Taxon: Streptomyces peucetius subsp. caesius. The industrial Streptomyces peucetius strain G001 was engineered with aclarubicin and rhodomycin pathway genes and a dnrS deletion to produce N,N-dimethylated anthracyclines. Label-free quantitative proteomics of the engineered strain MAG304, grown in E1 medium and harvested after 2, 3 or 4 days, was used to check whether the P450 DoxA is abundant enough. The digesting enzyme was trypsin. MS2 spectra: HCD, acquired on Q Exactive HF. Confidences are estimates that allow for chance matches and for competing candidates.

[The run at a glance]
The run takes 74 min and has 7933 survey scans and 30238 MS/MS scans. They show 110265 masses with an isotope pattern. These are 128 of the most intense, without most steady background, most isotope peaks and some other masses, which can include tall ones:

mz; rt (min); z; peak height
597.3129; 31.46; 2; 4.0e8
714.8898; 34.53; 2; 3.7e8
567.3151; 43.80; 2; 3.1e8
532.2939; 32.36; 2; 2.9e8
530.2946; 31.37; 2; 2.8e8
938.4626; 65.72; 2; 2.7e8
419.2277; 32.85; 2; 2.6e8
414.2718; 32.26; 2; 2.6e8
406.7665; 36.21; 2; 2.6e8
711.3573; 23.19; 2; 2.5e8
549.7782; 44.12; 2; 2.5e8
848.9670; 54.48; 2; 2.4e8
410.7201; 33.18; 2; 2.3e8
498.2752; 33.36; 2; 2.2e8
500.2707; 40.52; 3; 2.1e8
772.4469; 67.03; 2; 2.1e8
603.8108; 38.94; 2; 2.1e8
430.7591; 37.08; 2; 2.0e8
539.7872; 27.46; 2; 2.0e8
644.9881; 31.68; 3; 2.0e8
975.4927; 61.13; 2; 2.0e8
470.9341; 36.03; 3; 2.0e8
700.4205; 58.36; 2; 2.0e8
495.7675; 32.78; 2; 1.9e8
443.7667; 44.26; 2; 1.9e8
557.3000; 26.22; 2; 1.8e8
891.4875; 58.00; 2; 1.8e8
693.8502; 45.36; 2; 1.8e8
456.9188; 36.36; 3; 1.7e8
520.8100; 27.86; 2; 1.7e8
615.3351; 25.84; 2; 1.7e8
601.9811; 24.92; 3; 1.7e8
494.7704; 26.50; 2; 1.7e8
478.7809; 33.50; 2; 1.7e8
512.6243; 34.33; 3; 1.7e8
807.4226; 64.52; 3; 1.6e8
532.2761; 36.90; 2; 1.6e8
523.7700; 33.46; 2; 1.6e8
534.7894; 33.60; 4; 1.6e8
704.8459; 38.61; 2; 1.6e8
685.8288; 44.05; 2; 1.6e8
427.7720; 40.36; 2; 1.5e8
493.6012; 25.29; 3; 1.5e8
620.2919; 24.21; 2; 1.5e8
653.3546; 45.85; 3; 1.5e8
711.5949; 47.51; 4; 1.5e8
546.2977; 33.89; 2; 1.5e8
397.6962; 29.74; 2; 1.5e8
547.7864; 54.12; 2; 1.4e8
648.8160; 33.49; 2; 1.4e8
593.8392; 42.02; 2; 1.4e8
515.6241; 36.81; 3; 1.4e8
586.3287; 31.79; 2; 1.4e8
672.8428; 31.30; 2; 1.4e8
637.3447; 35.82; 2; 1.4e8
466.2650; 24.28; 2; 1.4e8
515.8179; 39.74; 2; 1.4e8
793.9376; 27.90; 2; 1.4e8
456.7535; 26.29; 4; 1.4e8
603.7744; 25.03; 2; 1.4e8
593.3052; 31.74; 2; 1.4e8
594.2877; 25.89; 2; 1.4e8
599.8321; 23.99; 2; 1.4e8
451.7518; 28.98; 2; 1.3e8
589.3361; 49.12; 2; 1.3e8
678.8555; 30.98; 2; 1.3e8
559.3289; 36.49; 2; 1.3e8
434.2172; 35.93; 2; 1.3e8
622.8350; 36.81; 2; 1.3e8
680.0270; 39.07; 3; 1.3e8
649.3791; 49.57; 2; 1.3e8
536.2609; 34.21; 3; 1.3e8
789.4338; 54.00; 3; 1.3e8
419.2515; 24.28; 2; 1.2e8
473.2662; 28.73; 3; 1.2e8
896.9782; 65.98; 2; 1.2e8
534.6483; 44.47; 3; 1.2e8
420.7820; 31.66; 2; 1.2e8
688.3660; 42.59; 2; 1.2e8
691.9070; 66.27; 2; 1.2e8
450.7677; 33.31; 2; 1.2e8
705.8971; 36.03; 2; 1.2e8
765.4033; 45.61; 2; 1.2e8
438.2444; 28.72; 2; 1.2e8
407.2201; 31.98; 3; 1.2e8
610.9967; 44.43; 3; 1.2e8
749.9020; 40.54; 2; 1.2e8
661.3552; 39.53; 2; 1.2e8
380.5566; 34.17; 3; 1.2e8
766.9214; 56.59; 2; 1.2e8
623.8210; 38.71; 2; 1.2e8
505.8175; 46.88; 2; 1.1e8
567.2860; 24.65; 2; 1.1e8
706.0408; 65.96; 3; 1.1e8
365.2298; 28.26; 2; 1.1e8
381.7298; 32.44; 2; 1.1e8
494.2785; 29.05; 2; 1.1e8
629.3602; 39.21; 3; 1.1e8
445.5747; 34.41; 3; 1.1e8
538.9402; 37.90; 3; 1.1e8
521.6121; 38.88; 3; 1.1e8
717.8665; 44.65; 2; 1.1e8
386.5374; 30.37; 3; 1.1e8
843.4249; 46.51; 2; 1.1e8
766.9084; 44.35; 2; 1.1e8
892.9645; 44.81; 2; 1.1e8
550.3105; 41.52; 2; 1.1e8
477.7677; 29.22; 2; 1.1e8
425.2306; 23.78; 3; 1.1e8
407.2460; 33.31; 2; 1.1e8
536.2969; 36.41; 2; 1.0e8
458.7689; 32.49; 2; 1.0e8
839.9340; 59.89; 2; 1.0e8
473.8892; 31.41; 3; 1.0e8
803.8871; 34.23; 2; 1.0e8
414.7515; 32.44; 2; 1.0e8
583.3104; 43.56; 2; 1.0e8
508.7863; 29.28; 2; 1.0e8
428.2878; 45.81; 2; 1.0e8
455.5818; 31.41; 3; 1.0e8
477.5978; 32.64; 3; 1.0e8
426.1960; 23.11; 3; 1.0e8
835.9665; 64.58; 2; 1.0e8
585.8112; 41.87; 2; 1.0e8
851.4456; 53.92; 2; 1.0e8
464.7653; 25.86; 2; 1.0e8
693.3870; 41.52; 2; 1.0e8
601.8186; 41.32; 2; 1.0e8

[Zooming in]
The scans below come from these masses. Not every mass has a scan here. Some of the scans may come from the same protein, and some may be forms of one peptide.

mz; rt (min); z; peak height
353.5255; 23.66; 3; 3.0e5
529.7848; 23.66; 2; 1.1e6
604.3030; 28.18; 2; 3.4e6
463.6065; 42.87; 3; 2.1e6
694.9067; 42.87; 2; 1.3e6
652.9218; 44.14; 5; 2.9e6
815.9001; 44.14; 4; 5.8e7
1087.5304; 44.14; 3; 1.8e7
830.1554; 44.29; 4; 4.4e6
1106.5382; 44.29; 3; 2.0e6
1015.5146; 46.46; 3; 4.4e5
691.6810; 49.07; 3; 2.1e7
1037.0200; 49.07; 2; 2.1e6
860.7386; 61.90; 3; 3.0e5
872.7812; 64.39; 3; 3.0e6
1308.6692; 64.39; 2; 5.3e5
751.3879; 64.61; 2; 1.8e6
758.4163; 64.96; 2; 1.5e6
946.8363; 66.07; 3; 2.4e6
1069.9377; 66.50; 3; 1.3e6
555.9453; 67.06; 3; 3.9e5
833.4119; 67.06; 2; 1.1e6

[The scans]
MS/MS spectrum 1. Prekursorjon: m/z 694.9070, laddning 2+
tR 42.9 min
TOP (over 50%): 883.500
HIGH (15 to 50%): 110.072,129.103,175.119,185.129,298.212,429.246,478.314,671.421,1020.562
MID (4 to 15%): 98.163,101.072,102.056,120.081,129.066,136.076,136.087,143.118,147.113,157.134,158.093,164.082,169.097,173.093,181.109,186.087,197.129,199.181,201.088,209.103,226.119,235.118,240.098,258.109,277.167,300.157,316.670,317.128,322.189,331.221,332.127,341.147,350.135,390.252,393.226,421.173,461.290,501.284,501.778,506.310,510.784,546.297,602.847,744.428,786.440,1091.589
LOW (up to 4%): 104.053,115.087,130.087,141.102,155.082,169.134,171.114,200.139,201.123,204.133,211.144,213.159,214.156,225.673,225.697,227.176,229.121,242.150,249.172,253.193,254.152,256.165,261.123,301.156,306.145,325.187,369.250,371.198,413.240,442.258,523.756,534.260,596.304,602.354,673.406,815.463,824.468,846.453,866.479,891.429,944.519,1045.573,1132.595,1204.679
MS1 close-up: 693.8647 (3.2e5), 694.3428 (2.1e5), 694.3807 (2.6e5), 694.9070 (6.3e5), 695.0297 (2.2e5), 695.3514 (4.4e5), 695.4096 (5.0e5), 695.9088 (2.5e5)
What each peak is: 883.50: y8 | 110.07: immonium H | 175.12: y1 | 185.13: b2 | 298.21: b3 | 478.31: a5 | 671.42: y6 | 1020.56: y9 | 157.13: a2 | 510.78: y9^2 | 506.31: b5 | 209.10: internal AH | 1091.59: y10 | 501.78: y9-H2O^2 | 101.07: immonium Q | 158.09: y1-NH3 | 181.11: internal AH-CO | 786.44: y7 | 322.19: internal LAH | 546.30: y10^2 | 235.12: internal HP | 199.18: internal LL-CO | 602.85: y11^2 | 341.15: internal PDQ | 442.26: y8^2 | 369.25: b4 | 866.48: y8-NH3 | 242.15: internal QL | 256.17: internal LAA | 596.30: internal PDQLAA | 227.18: internal LL | 846.45: b8 | 1204.68: y11 | 214.16: internal QL-CO
Call: ALLAHPDQLAALR
Chance of being right: 99%
From: Putative cytochrome P450 (cyp0854, Q70AR3)

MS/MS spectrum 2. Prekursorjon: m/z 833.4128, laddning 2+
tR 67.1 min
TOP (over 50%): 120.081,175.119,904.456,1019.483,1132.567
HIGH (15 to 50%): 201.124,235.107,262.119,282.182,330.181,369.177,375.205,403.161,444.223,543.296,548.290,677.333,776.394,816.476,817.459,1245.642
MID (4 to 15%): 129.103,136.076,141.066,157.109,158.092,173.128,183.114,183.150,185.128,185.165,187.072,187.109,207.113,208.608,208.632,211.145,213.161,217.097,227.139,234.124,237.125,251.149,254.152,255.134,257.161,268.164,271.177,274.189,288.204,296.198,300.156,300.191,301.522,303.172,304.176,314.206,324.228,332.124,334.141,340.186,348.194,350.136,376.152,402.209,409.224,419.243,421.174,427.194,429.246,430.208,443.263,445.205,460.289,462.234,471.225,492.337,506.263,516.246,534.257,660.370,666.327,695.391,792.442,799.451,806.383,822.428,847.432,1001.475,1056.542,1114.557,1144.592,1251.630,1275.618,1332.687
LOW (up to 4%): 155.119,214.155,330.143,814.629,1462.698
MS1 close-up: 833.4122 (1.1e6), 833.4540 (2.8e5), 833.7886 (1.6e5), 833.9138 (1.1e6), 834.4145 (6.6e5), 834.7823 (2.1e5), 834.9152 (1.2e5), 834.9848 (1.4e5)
What each peak is: 1019.48: y9 | 904.46: y8 | 1132.57: y10 | 120.08: immonium F | 175.12: y1 | 403.16: b4-H2O | 776.39: y6 | 444.22: y8-NH3^2 | 235.11: internal FS | 1245.64: y11 | 330.18: internal FSL-H2O | 548.29: y4 | 201.12: internal SL | 677.33: y5 | 419.24: y3 | 516.25: b5-H2O | 847.43: y7 | 1332.69: y12 | 421.17: b4 | 217.10: internal FS-H2O | 173.13: internal SL-CO | 534.26: b5 | 187.07: b2 | 332.12: internal DFS-H2O | 300.16: internal AVE | 334.14: b3 | 506.26: a5 | 348.19: internal FSL | 296.20: internal SLL-H2O | 158.09: y1-NH3 | 183.11: internal SL-H2O | 288.20: y2 | 1001.48: y9-H2O | 271.18: y2-NH3 | 350.14: internal DFS | 1114.56: y10-H2O | 314.21: internal SLL | 207.11: internal FS-CO | 157.11: y1-H2O
Call: ADFSLLDGAVEEMLR
Chance of being right: 99%
From: Putative cytochrome P450 (cyp0854, Q70AR3)

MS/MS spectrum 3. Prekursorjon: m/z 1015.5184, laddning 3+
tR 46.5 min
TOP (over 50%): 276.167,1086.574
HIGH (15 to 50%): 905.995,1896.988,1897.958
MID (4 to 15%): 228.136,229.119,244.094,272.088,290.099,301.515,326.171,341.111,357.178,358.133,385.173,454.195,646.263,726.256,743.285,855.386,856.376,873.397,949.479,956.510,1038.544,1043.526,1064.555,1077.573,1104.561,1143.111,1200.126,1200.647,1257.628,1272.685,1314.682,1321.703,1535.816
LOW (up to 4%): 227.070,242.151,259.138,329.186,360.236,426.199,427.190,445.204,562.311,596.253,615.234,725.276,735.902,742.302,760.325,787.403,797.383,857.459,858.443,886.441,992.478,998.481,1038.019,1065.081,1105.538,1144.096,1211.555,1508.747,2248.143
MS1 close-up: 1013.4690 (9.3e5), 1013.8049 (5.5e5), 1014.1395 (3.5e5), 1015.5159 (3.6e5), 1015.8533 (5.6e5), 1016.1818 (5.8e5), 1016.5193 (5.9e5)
What each peak is: 1086.57: y22^2 | 276.17: y2 | 906.00: y19^2 | 357.18: internal LQD | 1143.11: y23^2 | 956.51: y20^2 | 272.09: b3-H2O | 290.10: b3 | 1200.13: y24^2 | 385.17: b4-H2O | 743.29: b7-NH3 | 873.40: b8 | 1257.63: y25^2 | 1314.68: y14 | 1104.56: y12 | 646.26: b6 | 244.09: internal QD | 1077.57: y22-H2O^2 | 855.39: b8-H2O | 358.13: internal QDN | 856.38: b8-NH3 | 1321.70: y26^2 | 760.33: b7 | 735.90: y15^2 | 857.46: y18^2 | 742.30: b7-H2O | 242.15: internal LQ | 445.20: y4-NH3 | 259.14: y2-NH3
Call: SDSLQDNLPYTPTAARPIGGGTTAVVADTR
Chance of being right: 90%

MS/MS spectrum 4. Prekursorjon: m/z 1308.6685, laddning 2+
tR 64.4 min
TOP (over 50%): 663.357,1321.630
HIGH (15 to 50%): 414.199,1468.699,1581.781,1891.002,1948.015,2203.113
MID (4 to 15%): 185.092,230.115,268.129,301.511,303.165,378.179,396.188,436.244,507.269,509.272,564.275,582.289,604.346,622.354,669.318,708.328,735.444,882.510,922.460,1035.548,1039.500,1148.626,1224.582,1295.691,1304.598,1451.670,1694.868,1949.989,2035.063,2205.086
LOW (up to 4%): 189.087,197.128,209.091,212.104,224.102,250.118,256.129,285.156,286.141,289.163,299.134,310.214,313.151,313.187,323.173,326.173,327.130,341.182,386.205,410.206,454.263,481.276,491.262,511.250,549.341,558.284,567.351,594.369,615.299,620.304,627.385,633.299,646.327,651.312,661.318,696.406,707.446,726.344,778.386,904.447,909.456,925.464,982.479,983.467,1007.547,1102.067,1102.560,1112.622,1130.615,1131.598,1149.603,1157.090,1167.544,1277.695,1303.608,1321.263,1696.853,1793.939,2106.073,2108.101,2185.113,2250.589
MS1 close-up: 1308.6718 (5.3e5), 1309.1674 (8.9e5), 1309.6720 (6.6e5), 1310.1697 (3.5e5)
What each peak is: 1321.63: y13 | 663.36: y6 | 1468.70: y14 | 2203.11: y22 | 1581.78: y15 | 414.20: b4 | 1948.02: y19 | 1891.00: y18 | 1694.87: y16 | 268.13: b3-H2O | 509.27: internal PASGPV | 1039.50: y10 | 507.27: y4 | 2035.06: y20 | 396.19: b4-H2O | 1304.60: y13-NH3 | 1224.58: y12 | 185.09: b2 | 1148.63: b12 | 1295.69: b13 | 669.32: b7 | 1035.55: b11 | 1451.67: y14-NH3 | 230.12: internal TQ | 708.33: b8-H2O | 922.46: b10 | 582.29: b6 | 564.28: b6-H2O | 2106.07: y21 | 256.13: internal PAS | 778.39: y7 | 982.48: y9 | 1167.54: y11 | 1303.61: y13-H2O | 286.14: b3 | 726.34: b8 | 313.15: internal PASG | 386.21: a4 | 310.21: internal PVL | 1102.56: y22^2 iso1 | 651.31: b7-H2O | 904.45: b10-H2O | 341.18: internal SGPV | 646.33: y6-NH3 | 1130.62: b12-H2O | 289.16: y2 | 1007.55: a11 | 212.10: internal TQ-H2O | 1793.94: y17 | 2185.11: y22-H2O | 1277.70: b13-H2O | 410.21: internal PASGP | 189.09: internal ST | 1157.09: y23-H2O^2 | 1102.07: y22^2 | 661.32: y13^2 | 925.46: y8 | 197.13: internal PV | 1131.60: b12-NH3 | 511.25: b5
Call: PSTQPASGPVLLFPGQGGFDGVAFNR
Chance of being right: 99%

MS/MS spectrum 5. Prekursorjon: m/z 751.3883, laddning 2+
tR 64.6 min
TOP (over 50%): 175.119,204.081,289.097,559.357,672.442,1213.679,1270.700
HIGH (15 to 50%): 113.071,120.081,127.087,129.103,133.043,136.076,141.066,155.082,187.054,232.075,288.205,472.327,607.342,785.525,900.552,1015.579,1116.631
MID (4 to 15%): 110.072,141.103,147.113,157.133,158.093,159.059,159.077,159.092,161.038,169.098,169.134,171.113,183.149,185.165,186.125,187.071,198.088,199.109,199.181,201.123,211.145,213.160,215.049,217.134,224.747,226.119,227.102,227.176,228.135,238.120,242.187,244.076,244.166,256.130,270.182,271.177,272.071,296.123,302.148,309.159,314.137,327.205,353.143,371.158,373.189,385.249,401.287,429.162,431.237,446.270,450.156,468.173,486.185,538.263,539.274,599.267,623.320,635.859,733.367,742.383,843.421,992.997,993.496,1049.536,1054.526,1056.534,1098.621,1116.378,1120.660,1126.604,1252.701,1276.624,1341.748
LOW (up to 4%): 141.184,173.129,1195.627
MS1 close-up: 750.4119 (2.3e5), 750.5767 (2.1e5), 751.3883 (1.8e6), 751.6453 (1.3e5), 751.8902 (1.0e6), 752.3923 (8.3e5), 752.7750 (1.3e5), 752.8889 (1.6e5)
What each peak is: 204.08: a2 | 1270.70: y12 | 559.36: y5 | 672.44: y6 | 289.10: b3 | 1213.68: y11 | 175.12: y1 | 900.55: y8 | 785.53: y7 | 1015.58: y9 | 232.08: b2 | 1116.63: y10 | 133.04: a1 | 472.33: y4 | 127.09: internal GP-CO | 607.34: y11^2 | 141.07: internal SA-H2O | 155.08: internal GP | 288.21: y2 | 401.29: y3 | 429.16: internal PTDD | 171.11: internal PT-CO | 256.13: internal GPT | 371.16: internal GPTD | 199.11: internal PT | 314.14: internal PTD | 199.18: internal LL-CO | 238.12: internal GPT-H2O | 201.12: internal LS | 1252.70: y12-H2O | 227.18: internal LL | 742.38: precursor-H2O^2 | 1341.75: y13 | 158.09: y1-NH3 | 296.12: internal PTD-H2O | 226.12: internal AGP | 1098.62: y10-H2O | 635.86: y12^2 | 159.08: internal SA | 271.18: y2-NH3 | 173.13: internal LS-CO
Call: C(cam)AGPTDDLLSALIR
Chance of being right: 99%
From: Putative cytochrome P450 (cyp0854, Q70AR3)

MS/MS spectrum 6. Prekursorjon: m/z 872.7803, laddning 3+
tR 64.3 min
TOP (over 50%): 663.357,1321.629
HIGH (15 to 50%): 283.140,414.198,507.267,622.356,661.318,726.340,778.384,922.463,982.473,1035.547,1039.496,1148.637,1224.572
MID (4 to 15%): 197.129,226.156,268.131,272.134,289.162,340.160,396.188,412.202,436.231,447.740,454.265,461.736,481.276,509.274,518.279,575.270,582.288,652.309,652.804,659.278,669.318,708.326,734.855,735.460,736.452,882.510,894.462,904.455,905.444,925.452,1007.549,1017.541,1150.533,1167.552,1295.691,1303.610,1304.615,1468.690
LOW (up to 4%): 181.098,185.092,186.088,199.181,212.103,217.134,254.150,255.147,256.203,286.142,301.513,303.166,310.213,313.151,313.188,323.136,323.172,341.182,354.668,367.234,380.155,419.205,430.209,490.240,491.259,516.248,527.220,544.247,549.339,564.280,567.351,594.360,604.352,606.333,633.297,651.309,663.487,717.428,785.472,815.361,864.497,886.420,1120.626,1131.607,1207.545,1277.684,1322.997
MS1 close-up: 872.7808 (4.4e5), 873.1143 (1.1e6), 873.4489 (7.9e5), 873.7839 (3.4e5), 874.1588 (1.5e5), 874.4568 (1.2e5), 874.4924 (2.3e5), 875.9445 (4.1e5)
Same neutral mass as scan 4, at another charge and at about the same time. The peaks in common include scan 4's y8, y9, y10, y11, y12, y13, y13^2 and y14.
What each peak is: 1321.63: y13 | 663.36: y6 | 1039.50: y10 | 922.46: b10 | 661.32: y13^2 | 507.27: y4 | 414.20: b4 | 1035.55: b11 | 283.14: internal PGQ | 1224.57: y12 | 982.47: y9 | 1148.64: b12 | 726.34: b8 | 778.38: y7 | 1468.69: y14 | 509.27: internal PASGPV | 669.32: b7 | 436.23: y3 | 652.80: y13-NH3^2 | 582.29: b6 | 289.16: y2 | 925.45: y8 | 734.86: y14^2 | 1295.69: b13 | 396.19: b4-H2O | 1017.54: b11-H2O | 1167.55: y11 | 1150.53: y11-NH3 | 340.16: internal PGQG | 708.33: b8-H2O | 904.46: b10-H2O | 575.27: y11-H2O^2 | 652.31: y13-H2O^2 | 268.13: b3-H2O | 197.13: internal PV | 272.13: y2-NH3 | 1303.61: y13-H2O | 1007.55: a11 | 905.44: b10-NH3 | 894.46: a10 | 651.31: b7-H2O | 185.09: b2 | 606.33: y5 | 254.15: internal GPV | 1277.68: b13-H2O | 544.25: internal PGQGGF | 367.23: internal GPVL | 186.09: internal GQ | 1207.55: y12-NH3 | 430.21: internal FPGQ | 564.28: b6-H2O | 1131.61: b12-NH3 | 341.18: internal SGPV | 310.21: internal PVL | 286.14: b3 | 419.21: y3-NH3 | 313.15: internal PASG | 490.24: y4-NH3
Call: PSTQPASGPVLLFPGQGGFDGVAFNR
Chance of being right: 99%

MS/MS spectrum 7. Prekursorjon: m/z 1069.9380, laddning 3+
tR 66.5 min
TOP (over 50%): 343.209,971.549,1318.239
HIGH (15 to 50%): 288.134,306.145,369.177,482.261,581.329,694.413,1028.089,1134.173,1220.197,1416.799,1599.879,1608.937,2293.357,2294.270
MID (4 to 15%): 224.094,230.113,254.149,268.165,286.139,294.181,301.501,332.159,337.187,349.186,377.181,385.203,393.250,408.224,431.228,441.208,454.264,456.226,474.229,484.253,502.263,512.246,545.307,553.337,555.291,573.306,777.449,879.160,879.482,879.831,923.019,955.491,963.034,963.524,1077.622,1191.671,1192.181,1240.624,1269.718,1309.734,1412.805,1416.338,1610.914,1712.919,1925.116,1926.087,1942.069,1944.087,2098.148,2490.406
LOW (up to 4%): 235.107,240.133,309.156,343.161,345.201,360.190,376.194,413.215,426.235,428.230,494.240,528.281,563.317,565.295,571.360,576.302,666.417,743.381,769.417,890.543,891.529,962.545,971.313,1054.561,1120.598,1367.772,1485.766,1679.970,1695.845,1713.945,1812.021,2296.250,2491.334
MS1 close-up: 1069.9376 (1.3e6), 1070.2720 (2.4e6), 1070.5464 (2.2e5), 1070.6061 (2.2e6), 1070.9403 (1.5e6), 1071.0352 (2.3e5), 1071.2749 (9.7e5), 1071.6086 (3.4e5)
What each peak is: 343.21: y3 | 971.55: y19^2 | 1318.24: y26^2 | 288.13: b3-H2O | 1028.09: y20^2 | 581.33: internal PVGDLV | 369.18: internal PVGD | 1220.20: y24^2 | 1134.17: y22^2 | 306.15: b3 | 2294.27: b24-H2O | 482.26: internal PVGDL | 1077.62: y21^2 | 377.18: b4 | 1416.34: y28^2 | 573.31: b6 | 349.19: a4 | 474.23: b5 | 963.03: y19-NH3^2 | 1192.18: y23^2 iso1 | 545.31: a6 | 1942.07: y19 | 484.25: y9^2 | 555.29: b6-H2O | 254.15: internal PVG | 1269.72: y25^2 | 230.11: internal SAA | 294.18: internal PVP | 393.25: internal PVPV | 286.14: internal GDL | 1191.67: y23^2 | 1309.73: y26-NH3^2 | 268.17: internal APV | 923.02: y18^2 | 441.21: y4-NH3 | 456.23: b5-H2O | 1367.77: y27^2 | 235.11: b2 | 962.55: y19-H2O^2 | 1054.56: b11 | 769.42: b8 | 565.30: internal PVPVGD | 1120.60: y11-NH3 | 240.13: internal AAP
Call: FSAAPVPVGDLVIPPGEVVLIGLAPANRDPAR
Chance of being right: 90%
From: Putative cytochrome P450 (cyp0854, Q70AR3)

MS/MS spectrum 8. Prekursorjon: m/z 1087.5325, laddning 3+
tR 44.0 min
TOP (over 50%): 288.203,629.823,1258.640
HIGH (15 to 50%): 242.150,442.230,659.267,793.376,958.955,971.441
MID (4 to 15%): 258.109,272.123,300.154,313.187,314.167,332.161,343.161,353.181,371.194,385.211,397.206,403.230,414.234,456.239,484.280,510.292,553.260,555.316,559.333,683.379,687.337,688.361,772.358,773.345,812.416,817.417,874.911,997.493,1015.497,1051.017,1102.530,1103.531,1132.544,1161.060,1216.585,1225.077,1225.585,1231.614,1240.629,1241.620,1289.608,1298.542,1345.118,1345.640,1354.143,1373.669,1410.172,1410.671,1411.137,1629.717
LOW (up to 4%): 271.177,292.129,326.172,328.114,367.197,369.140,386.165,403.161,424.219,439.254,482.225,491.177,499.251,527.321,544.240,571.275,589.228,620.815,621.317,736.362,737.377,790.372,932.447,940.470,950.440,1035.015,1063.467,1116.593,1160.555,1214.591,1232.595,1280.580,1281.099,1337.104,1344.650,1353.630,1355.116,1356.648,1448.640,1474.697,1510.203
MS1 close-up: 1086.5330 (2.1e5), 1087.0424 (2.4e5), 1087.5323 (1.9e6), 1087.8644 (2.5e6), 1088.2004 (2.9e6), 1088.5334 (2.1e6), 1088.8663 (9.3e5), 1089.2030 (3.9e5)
What each peak is: 288.20: y2 | 1258.64: y10 | 629.82: y10^2 | 958.96: y16^2 | 242.15: b3 | 659.27: internal PAYPDD | 793.38: y13^2 | 442.23: b5 | 687.34: y11^2 | 817.42: y6 | 1241.62: y10-NH3 | 555.32: b6 | 313.19: b4 | 1240.63: y10-H2O | 1161.06: y20^2 | 1410.67: y24^2 iso1 | 1289.61: y22^2 | 1373.67: y11 | 371.19: internal ELQ | 332.16: internal PAY | 1225.59: y21^2 iso1 | 414.23: a5 | 1354.14: y23^2 iso1 | 1051.02: y18^2 | 1345.12: y23-NH3^2 | 812.42: b8 | 353.18: internal ELQ-H2O | 1216.59: y21-NH3^2 | 1015.50: y17^2 | 300.15: internal VAE | 559.33: y4 | 683.38: b7 | 997.49: b10 | 1132.54: y19^2 | 258.11: internal QE | 874.91: y14^2 | 553.26: internal PDDPK | 1225.08: y21^2 | 1410.17: y24^2 | 403.23: y3 | 491.18: internal YPDD | 1281.10: y22-NH3^2 | 1353.63: y23^2 | 424.22: b5-H2O | 544.24: internal PAYPD | 527.32: a6 | 1160.56: b11 | 1474.70: y25^2 | 940.47: b9 | 950.44: y16-NH3^2 | 571.28: internal PKTDE | 499.25: internal LQEQ | 292.13: internal GYA | 328.11: internal PDD | 1510.20: y26^2 | 932.45: y7 | 621.32: y10-NH3^2 | 386.17: internal QEQ | 271.18: y2-NH3 | 1356.65: y11-NH3 | 620.82: y10-H2O^2
Call: AAVAELQEQGYALPAYPDDPKTDEERDIR
Chance of being right: 99%

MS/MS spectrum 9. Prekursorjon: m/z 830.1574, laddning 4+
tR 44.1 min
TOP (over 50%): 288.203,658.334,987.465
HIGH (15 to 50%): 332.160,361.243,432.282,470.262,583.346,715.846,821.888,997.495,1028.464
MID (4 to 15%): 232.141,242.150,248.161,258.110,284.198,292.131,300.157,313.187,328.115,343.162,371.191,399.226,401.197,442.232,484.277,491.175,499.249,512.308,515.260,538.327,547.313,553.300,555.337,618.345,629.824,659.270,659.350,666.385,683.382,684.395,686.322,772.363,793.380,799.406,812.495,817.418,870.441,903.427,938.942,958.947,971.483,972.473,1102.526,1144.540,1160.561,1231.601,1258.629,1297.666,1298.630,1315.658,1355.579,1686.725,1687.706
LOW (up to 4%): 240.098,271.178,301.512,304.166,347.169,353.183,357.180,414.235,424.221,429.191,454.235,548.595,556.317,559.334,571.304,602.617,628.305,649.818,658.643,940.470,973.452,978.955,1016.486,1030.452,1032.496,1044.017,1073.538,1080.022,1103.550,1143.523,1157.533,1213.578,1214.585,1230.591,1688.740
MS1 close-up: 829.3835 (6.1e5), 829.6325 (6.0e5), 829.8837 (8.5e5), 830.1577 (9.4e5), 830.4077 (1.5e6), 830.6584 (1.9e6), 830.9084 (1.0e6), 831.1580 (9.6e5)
Against scan 8, this peptide measures about 57.02 Da heavier. Recurring here: that scan's b5, b7, b9, b10, b11, y2, y4 and y6. Moved by the same mass, divided by the ion's charge: scan 8's y10 to 1315.66, y10^2 to 658.33, y11^2 to 715.85, y13^2 to 821.89, y14^2 to 903.43.
What each peak is: 288.20: y2 | 658.33: y10^2 | 987.47: y16^2 | 821.89: y13^2 | 997.50: b10 | 332.16: internal PAY | 715.85: y11^2 | 1315.66: y10 | 659.27: internal PAYPDD | 242.15: b3 | 371.19: internal ELQ | 1231.60: b12 | 903.43: y14^2 | 817.42: y6 | 799.41: y6-H2O | 442.23: b5 | 938.94: y15^2 | 499.25: internal LQEQ | 1160.56: b11 | 683.38: b7 | 491.18: internal YPDD | 313.19: b4 | 972.47: b26^3 | 793.38: y20^3 | 258.11: internal QE | 328.12: internal PDD | 1297.67: y10-H2O | 1298.63: y10-NH3 | 292.13: internal GYA | 300.16: internal VAE | 1044.02: y17^2 | 1143.52: b11-NH3 | 1214.59: b12-NH3 | 940.47: b9 | 978.96: y16-NH3^2 | 1213.58: b12-H2O | 658.64: y16^3 | 353.18: internal ELQ-H2O | 649.82: y10-NH3^2 | 602.62: y14^3 | 559.33: y4 | 414.24: a5 | 240.10: internal QE-H2O | 271.18: y2-NH3 | 424.22: b5-H2O
Call: AAVAELQEQGYALPAYPDDPK(cam)TDEERDIR
Chance of being right: 60%
Alternative assignments: AAVAELQEQGYALPAYPDDPKTD(cam)EERDIR (confidence 10%)

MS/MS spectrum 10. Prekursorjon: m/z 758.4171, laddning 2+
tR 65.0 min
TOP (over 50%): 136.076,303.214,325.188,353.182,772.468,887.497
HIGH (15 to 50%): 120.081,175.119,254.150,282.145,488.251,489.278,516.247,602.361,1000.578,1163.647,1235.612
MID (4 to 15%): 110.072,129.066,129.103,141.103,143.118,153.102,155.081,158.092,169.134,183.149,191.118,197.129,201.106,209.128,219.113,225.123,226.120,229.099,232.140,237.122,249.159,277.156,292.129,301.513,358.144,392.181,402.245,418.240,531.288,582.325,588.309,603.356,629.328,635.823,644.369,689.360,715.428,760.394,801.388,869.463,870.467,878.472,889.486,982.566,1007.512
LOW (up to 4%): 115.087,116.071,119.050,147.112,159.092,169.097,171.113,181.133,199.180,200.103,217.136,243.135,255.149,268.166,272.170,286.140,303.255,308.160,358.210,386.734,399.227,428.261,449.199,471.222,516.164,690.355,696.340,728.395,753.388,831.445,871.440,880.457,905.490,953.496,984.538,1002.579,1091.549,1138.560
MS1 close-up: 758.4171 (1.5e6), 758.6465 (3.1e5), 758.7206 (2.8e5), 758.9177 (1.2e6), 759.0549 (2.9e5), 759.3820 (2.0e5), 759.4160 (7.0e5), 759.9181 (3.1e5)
What each peak is: 353.18: b4 | 303.21: y2 | 887.50: y8 | 136.08: immonium Y | 772.47: y7 | 325.19: a4 | 1000.58: y9 | 175.12: y1 | 516.25: b5 | 254.15: a3 | 282.15: b3 | 488.25: a5 | 602.36: y5 | 489.28: y4 | 1163.65: y10 | 225.12: b2 | 249.16: internal YL-CO | 392.18: internal YLD | 197.13: a2 | 870.47: y8-NH3 | 143.12: internal LG-CO | 418.24: y3 | 582.33: y10^2 | 629.33: b6 | 158.09: y1-NH3 | 277.16: internal YL | 292.13: internal GAY | 982.57: y9-H2O | 129.07: internal GA | 286.14: internal LDG | 386.73: y7^2 | 171.11: internal LG | 399.23: internal LDGL
Call: (pyro)-QLGAYLDGLIADKR
Chance of being right: 99%
From: Putative cytochrome P450 (cyp0854, Q70AR3)

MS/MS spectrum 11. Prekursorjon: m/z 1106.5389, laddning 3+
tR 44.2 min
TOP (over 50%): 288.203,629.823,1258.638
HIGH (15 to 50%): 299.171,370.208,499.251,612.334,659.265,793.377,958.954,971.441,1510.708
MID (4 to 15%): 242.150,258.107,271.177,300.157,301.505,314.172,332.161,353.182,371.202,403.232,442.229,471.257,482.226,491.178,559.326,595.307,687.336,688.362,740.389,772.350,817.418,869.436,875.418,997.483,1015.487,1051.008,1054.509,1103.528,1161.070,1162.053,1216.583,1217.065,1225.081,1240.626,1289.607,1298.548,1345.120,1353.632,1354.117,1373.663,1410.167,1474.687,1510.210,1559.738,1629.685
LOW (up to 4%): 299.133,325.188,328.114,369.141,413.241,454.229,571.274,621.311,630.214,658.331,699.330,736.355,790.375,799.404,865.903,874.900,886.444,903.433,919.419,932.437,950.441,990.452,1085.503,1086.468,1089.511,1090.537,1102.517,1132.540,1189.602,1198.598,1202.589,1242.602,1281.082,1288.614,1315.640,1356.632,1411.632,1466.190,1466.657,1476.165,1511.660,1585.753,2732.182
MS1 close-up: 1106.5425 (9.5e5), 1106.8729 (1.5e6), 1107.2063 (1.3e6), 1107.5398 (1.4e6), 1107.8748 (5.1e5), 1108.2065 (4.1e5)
Relative to scan 8, this peptide measures about 57.02 Da heavier. Shared peaks include scan 8's y19^2, y20^2, y21^2, y22^2, y23^2, y24^2, y25^2 and y26^2. Shifted by that mass: scan 8's b3 to 299.17, b4 to 370.21, b5 to 499.25, b6 to 612.33, b7 to 740.39.
What each peak is: 288.20: y2 | 1258.64: y10 | 629.82: y10^2 | 299.17: b3 | 499.25: b5 | 958.95: y16^2 | 659.27: internal PAYPDD | 370.21: b4 | 793.38: y13^2 | 1510.71: y26^2 iso1 | 612.33: b6 | 817.42: y6 | 869.44: b8 | 1240.63: y10-H2O | 687.34: y11^2 | 1289.61: y22^2 | 1510.21: y26^2 | 1054.51: b10 | 300.16: internal VAE | 1373.66: y11 | 1161.07: y20^2 | 1216.58: y21-NH3^2 | 242.15: internal LQ | 1410.17: y24^2 | 332.16: internal PAY | 442.23: internal AELQ | 740.39: b7 | 1015.49: y17^2 | 1051.01: y18^2 | 1559.74: y27^2 | 271.18: a3 | 1345.12: y23-NH3^2 | 314.17: internal AEL | 997.48: b9 | 1353.63: y23^2 | 258.11: internal QE | 688.36: y5 | 471.26: a5 | 1225.08: y21^2 | 1474.69: y25^2 | 491.18: internal YPDD | 559.33: y4 | 403.23: y3 | 413.24: internal VAEL | 1281.08: y22-NH3^2 | 571.27: internal PKTDE | 950.44: y16-NH3^2 | 799.40: y6-H2O | 1132.54: y19^2 | 328.11: internal PDD | 1288.61: b12 | 1466.19: y25-NH3^2 | 1356.63: y11-NH3 | 1315.64: b24^2 | 1242.60: b23-NH3^2 | 932.44: y7 | 621.31: y10-NH3^2 | 865.90: y14-H2O^2 | 874.90: y14^2 | 1585.75: y13
Call: (cam)-AAVAELQEQGYALPAYPDDPKTDEERDIR
Chance of being right: 75%

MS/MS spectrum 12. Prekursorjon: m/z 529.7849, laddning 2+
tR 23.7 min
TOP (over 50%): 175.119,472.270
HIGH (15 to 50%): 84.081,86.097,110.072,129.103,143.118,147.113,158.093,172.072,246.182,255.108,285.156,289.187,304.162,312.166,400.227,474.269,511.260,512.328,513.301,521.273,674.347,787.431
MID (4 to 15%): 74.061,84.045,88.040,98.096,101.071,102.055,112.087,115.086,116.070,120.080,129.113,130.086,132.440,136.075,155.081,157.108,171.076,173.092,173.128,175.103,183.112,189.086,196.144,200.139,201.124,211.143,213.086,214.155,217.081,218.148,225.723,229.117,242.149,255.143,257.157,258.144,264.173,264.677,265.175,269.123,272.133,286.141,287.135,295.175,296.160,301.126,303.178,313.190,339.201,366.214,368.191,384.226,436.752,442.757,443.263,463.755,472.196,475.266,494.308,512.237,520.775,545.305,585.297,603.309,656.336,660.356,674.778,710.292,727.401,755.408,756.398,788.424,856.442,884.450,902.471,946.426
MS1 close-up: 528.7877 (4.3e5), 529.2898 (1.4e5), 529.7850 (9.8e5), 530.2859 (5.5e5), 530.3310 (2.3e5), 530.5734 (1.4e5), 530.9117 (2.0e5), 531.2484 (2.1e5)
What each peak is: 472.27: y8^2 | 175.12: y1 | 86.10: immonium L/I | 255.11: b2-NH3 | 674.35: y6 | 787.43: y7 | 521.27: precursor-NH3^2 | 158.09: y1-NH3 | 304.16: y2 | 474.27: y4 | 755.41: b7 | 656.34: b6 | 884.45: b8 | 585.30: b5 | 84.05: immonium E-H2O | 112.09: immonium R-NH3 | 603.31: y5 | 102.06: immonium E | 463.76: y8-NH3^2 | 287.14: y2-NH3 | 368.19: b3-NH3 | 272.13: b2 | 520.78: precursor-H2O^2 | 157.11: y1-H2O | 88.04: a1 | 129.11: immonium R
Call: DRLAEAVER
Chance of being right: 99%

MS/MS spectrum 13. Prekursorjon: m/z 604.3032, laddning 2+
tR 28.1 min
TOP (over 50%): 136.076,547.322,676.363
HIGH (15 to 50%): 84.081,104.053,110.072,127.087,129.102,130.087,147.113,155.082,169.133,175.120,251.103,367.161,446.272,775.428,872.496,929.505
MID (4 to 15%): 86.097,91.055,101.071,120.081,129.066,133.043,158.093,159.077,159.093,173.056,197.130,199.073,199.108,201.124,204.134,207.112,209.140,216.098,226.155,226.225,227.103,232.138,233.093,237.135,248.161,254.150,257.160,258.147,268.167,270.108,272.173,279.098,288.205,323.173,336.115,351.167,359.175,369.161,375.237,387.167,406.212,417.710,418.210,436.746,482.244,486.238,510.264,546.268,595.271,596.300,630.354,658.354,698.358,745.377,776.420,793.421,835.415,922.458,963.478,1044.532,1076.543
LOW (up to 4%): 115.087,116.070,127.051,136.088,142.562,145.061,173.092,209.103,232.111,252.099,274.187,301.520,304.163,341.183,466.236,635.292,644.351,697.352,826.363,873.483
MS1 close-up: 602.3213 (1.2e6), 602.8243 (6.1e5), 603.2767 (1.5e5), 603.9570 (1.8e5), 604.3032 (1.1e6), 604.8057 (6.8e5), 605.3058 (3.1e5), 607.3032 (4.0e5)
What each peak is: 136.08: immonium Y | 676.36: y6 | 547.32: y5 | 929.51: y9 | 155.08: internal GP | 175.12: y1 | 127.09: internal GP-CO | 775.43: y7 | 169.13: internal PV-CO | 446.27: y4 | 872.50: y8 | 251.10: a2 | 279.10: b2 | 1044.53: y10 | 197.13: internal PV | 436.75: y8^2 | 658.35: y6-H2O | 375.24: y3 | 173.06: internal DG | 158.09: y1-NH3 | 257.16: y2-NH3 | 270.11: internal DGP | 201.12: internal TV | 254.15: internal GPV | 336.12: b3 | 173.09: internal TA | 145.06: internal DG-CO | 274.19: y2
Call: YDGPVETATVR
Chance of being right: 99%
From: Putative cytochrome P450 (cyp0854, Q70AR3)

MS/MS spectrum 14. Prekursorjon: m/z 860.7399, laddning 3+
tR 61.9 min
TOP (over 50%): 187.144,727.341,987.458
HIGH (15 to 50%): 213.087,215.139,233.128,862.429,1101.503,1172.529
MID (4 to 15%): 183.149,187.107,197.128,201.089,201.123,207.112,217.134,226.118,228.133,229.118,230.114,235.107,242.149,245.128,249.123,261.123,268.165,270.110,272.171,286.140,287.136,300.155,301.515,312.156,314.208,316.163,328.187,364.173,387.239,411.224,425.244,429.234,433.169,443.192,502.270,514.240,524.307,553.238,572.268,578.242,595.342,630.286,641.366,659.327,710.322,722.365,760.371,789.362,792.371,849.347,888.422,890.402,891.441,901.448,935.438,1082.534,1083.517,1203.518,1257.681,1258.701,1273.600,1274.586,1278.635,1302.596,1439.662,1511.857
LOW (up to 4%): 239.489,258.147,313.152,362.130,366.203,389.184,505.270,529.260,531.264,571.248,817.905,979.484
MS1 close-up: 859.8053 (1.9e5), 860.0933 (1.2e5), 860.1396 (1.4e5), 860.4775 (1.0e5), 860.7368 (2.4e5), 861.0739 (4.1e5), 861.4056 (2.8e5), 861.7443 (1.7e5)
What each peak is: 987.46: y7 | 727.34: y5 | 187.14: a2 | 215.14: b2 | 1101.50: y8 | 233.13: internal PY-CO | 1172.53: y9 | 213.09: internal PD | 197.13: b2-H2O | 201.12: internal DL-CO | 429.23: b4 | 261.12: internal PY | 328.19: internal IVD | 630.29: y4 | 270.11: internal GPD | 890.40: y6 | 524.31: b5-H2O | 595.34: b6-H2O | 1273.60: y10 | 287.14: y2-NH3 | 433.17: internal DYGP | 300.16: internal DLA | 789.36: y20^3 | 411.22: b4-H2O | 364.17: y5^2 | 891.44: b8 | 710.32: y5-NH3 | 314.21: b3 | 249.12: internal FT | 229.12: internal DL
Call: TIVDLADYGPDFTANPYPYYER
Chance of being right: 99%
From: Putative cytochrome P450 (cyp0854, Q70AR3)

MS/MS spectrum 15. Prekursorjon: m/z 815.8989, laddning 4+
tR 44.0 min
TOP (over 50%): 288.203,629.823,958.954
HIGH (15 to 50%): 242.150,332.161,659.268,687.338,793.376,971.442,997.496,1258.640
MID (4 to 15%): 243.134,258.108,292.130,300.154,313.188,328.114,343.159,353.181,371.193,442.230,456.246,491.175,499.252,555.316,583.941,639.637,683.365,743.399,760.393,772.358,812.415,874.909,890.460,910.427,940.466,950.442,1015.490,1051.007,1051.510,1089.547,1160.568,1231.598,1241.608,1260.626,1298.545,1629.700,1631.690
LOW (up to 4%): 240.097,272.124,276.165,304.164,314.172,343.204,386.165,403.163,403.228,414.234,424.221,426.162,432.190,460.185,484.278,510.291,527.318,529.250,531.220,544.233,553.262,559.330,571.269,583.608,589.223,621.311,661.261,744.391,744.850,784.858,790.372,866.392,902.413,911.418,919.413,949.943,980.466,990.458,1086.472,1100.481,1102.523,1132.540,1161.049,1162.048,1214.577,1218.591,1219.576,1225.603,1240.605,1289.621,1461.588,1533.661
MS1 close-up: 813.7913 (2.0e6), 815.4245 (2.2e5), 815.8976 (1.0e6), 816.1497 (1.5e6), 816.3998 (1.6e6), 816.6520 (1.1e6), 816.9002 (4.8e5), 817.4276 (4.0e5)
Same neutral mass as scan 8, at another charge and at about the same time. The peaks in common include that scan's y11^2, y13^2, y14^2, y16^2, y17^2, y18^2, y19^2 and y20^2.
What each peak is: 288.20: y2 | 629.82: y10^2 | 958.95: y16^2 | 793.38: y13^2 | 659.27: internal PAYPDD | 1258.64: y10 | 242.15: b3 | 997.50: b10 | 332.16: internal PAY | 687.34: y11^2 | 442.23: b5 | 874.91: y14^2 | 555.32: b6 | 910.43: y15^2 | 1231.60: b12 | 639.64: y16^3 | 313.19: b4 | 1015.49: y17^2 | 1160.57: b11 | 1051.51: y18^2 iso1 | 292.13: internal GYA | 499.25: internal LQEQ | 812.42: b8 | 300.15: internal VAE | 491.18: internal YPDD | 328.11: internal PDD | 371.19: internal ELQ | 950.44: y16-NH3^2 | 683.37: b7 | 1241.61: y10-NH3 | 1051.01: y18^2 | 353.18: internal ELQ-H2O | 583.94: y14^3 iso1 | 940.47: b9 | 243.13: internal EL | 258.11: internal QE | 529.25: y13^3 | 314.17: internal AEL | 240.10: internal QE-H2O | 527.32: a6 | 571.27: internal PKTDE | 583.61: y14^3 | 559.33: y4 | 1132.54: y19^2 | 1214.58: b12-NH3 | 621.31: y10-NH3^2 | 1161.05: y20^2 | 744.85: y12^2 | 784.86: y13-NH3^2 | 386.17: internal QEQ | 949.94: y16-H2O^2 | 414.23: a5 | 866.39: y14-NH3^2 | 424.22: b5-H2O | 403.23: y3 | 553.26: internal PDDPK | 980.47: b10-NH3
Call: AAVAELQEQGYALPAYPDDPKTDEERDIR
Chance of being right: 99%

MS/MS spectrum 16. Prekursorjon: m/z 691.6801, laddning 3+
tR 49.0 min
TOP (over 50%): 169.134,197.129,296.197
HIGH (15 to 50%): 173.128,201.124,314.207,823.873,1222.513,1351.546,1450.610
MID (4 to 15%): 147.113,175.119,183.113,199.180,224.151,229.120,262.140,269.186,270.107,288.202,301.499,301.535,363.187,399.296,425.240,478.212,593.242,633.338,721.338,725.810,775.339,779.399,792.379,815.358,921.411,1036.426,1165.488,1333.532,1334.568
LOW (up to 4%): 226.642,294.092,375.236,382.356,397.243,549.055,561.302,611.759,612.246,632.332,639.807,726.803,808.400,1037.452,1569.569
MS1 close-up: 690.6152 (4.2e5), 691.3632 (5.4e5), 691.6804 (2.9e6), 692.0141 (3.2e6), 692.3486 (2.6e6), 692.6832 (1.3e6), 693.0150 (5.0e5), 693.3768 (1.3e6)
What each peak is: 296.20: b3-H2O | 169.13: internal PV-CO | 197.13: internal PV | 823.87: y15^2 | 314.21: b3 | 201.12: b2 | 1222.51: y11 | 1351.55: y12 | 1450.61: y13 | 173.13: a2 | 725.81: y13^2 | 183.11: b2-H2O | 593.24: y5 | 363.19: y3 | 425.24: internal PVVE | 478.21: y4 | 1333.53: y12-H2O | 721.34: y6 | 147.11: y1 | 229.12: internal VE | 1165.49: y10 | 262.14: y2 | 921.41: y8 | 792.38: y7 | 775.34: y14^2 | 815.36: y15-NH3^2 | 611.76: y11^2
Call: LSLIPVVEGEDEAKDDTDK
Chance of being right: 99%

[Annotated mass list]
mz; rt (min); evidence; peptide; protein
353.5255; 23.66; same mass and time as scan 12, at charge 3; DRLAEAVER; -
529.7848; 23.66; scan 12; DRLAEAVER; -
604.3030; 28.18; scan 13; YDGPVETATVR; Putative cytochrome P450 (Q70AR3)
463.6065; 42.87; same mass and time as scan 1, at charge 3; ALLAHPDQLAALR; Putative cytochrome P450 (Q70AR3)
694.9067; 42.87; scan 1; ALLAHPDQLAALR; Putative cytochrome P450 (Q70AR3)
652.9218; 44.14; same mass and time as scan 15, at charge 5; AAVAELQEQGYALPAYPDDPKTDEERDIR; -
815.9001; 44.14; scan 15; AAVAELQEQGYALPAYPDDPKTDEERDIR; -
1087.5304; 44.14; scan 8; AAVAELQEQGYALPAYPDDPKTDEERDIR; -
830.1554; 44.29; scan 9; AAVAELQEQGYALPAYPDDPK(cam)TDEERDIR (uncertain); -
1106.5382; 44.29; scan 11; (cam)-AAVAELQEQGYALPAYPDDPKTDEERDIR (uncertain); -
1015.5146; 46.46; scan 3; SDSLQDNLPYTPTAARPIGGGTTAVVADTR; -
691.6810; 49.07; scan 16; LSLIPVVEGEDEAKDDTDK; -
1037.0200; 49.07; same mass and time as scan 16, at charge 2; LSLIPVVEGEDEAKDDTDK; -
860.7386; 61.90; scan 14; TIVDLADYGPDFTANPYPYYER; Putative cytochrome P450 (Q70AR3)
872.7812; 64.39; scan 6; PSTQPASGPVLLFPGQGGFDGVAFNR; -
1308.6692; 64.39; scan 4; PSTQPASGPVLLFPGQGGFDGVAFNR; -
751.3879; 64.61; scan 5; C(cam)AGPTDDLLSALIR; Putative cytochrome P450 (Q70AR3)
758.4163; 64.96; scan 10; (pyro)-QLGAYLDGLIADKR; Putative cytochrome P450 (Q70AR3)
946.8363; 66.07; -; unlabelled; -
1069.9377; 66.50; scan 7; FSAAPVPVGDLVIPPGEVVLIGLAPANRDPAR; Putative cytochrome P450 (Q70AR3)
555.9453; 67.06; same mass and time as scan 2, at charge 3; ADFSLLDGAVEEMLR; Putative cytochrome P450 (Q70AR3)
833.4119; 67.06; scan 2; ADFSLLDGAVEEMLR; Putative cytochrome P450 (Q70AR3)

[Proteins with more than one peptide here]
- Scans 1, 2, 5, 7, 10, 13 and 14: 7 peptides of Putative cytochrome P450 (cyp0854, Q70AR3). These scans cover residues 2-23, 179-206 and 245-315 of its 392 residues.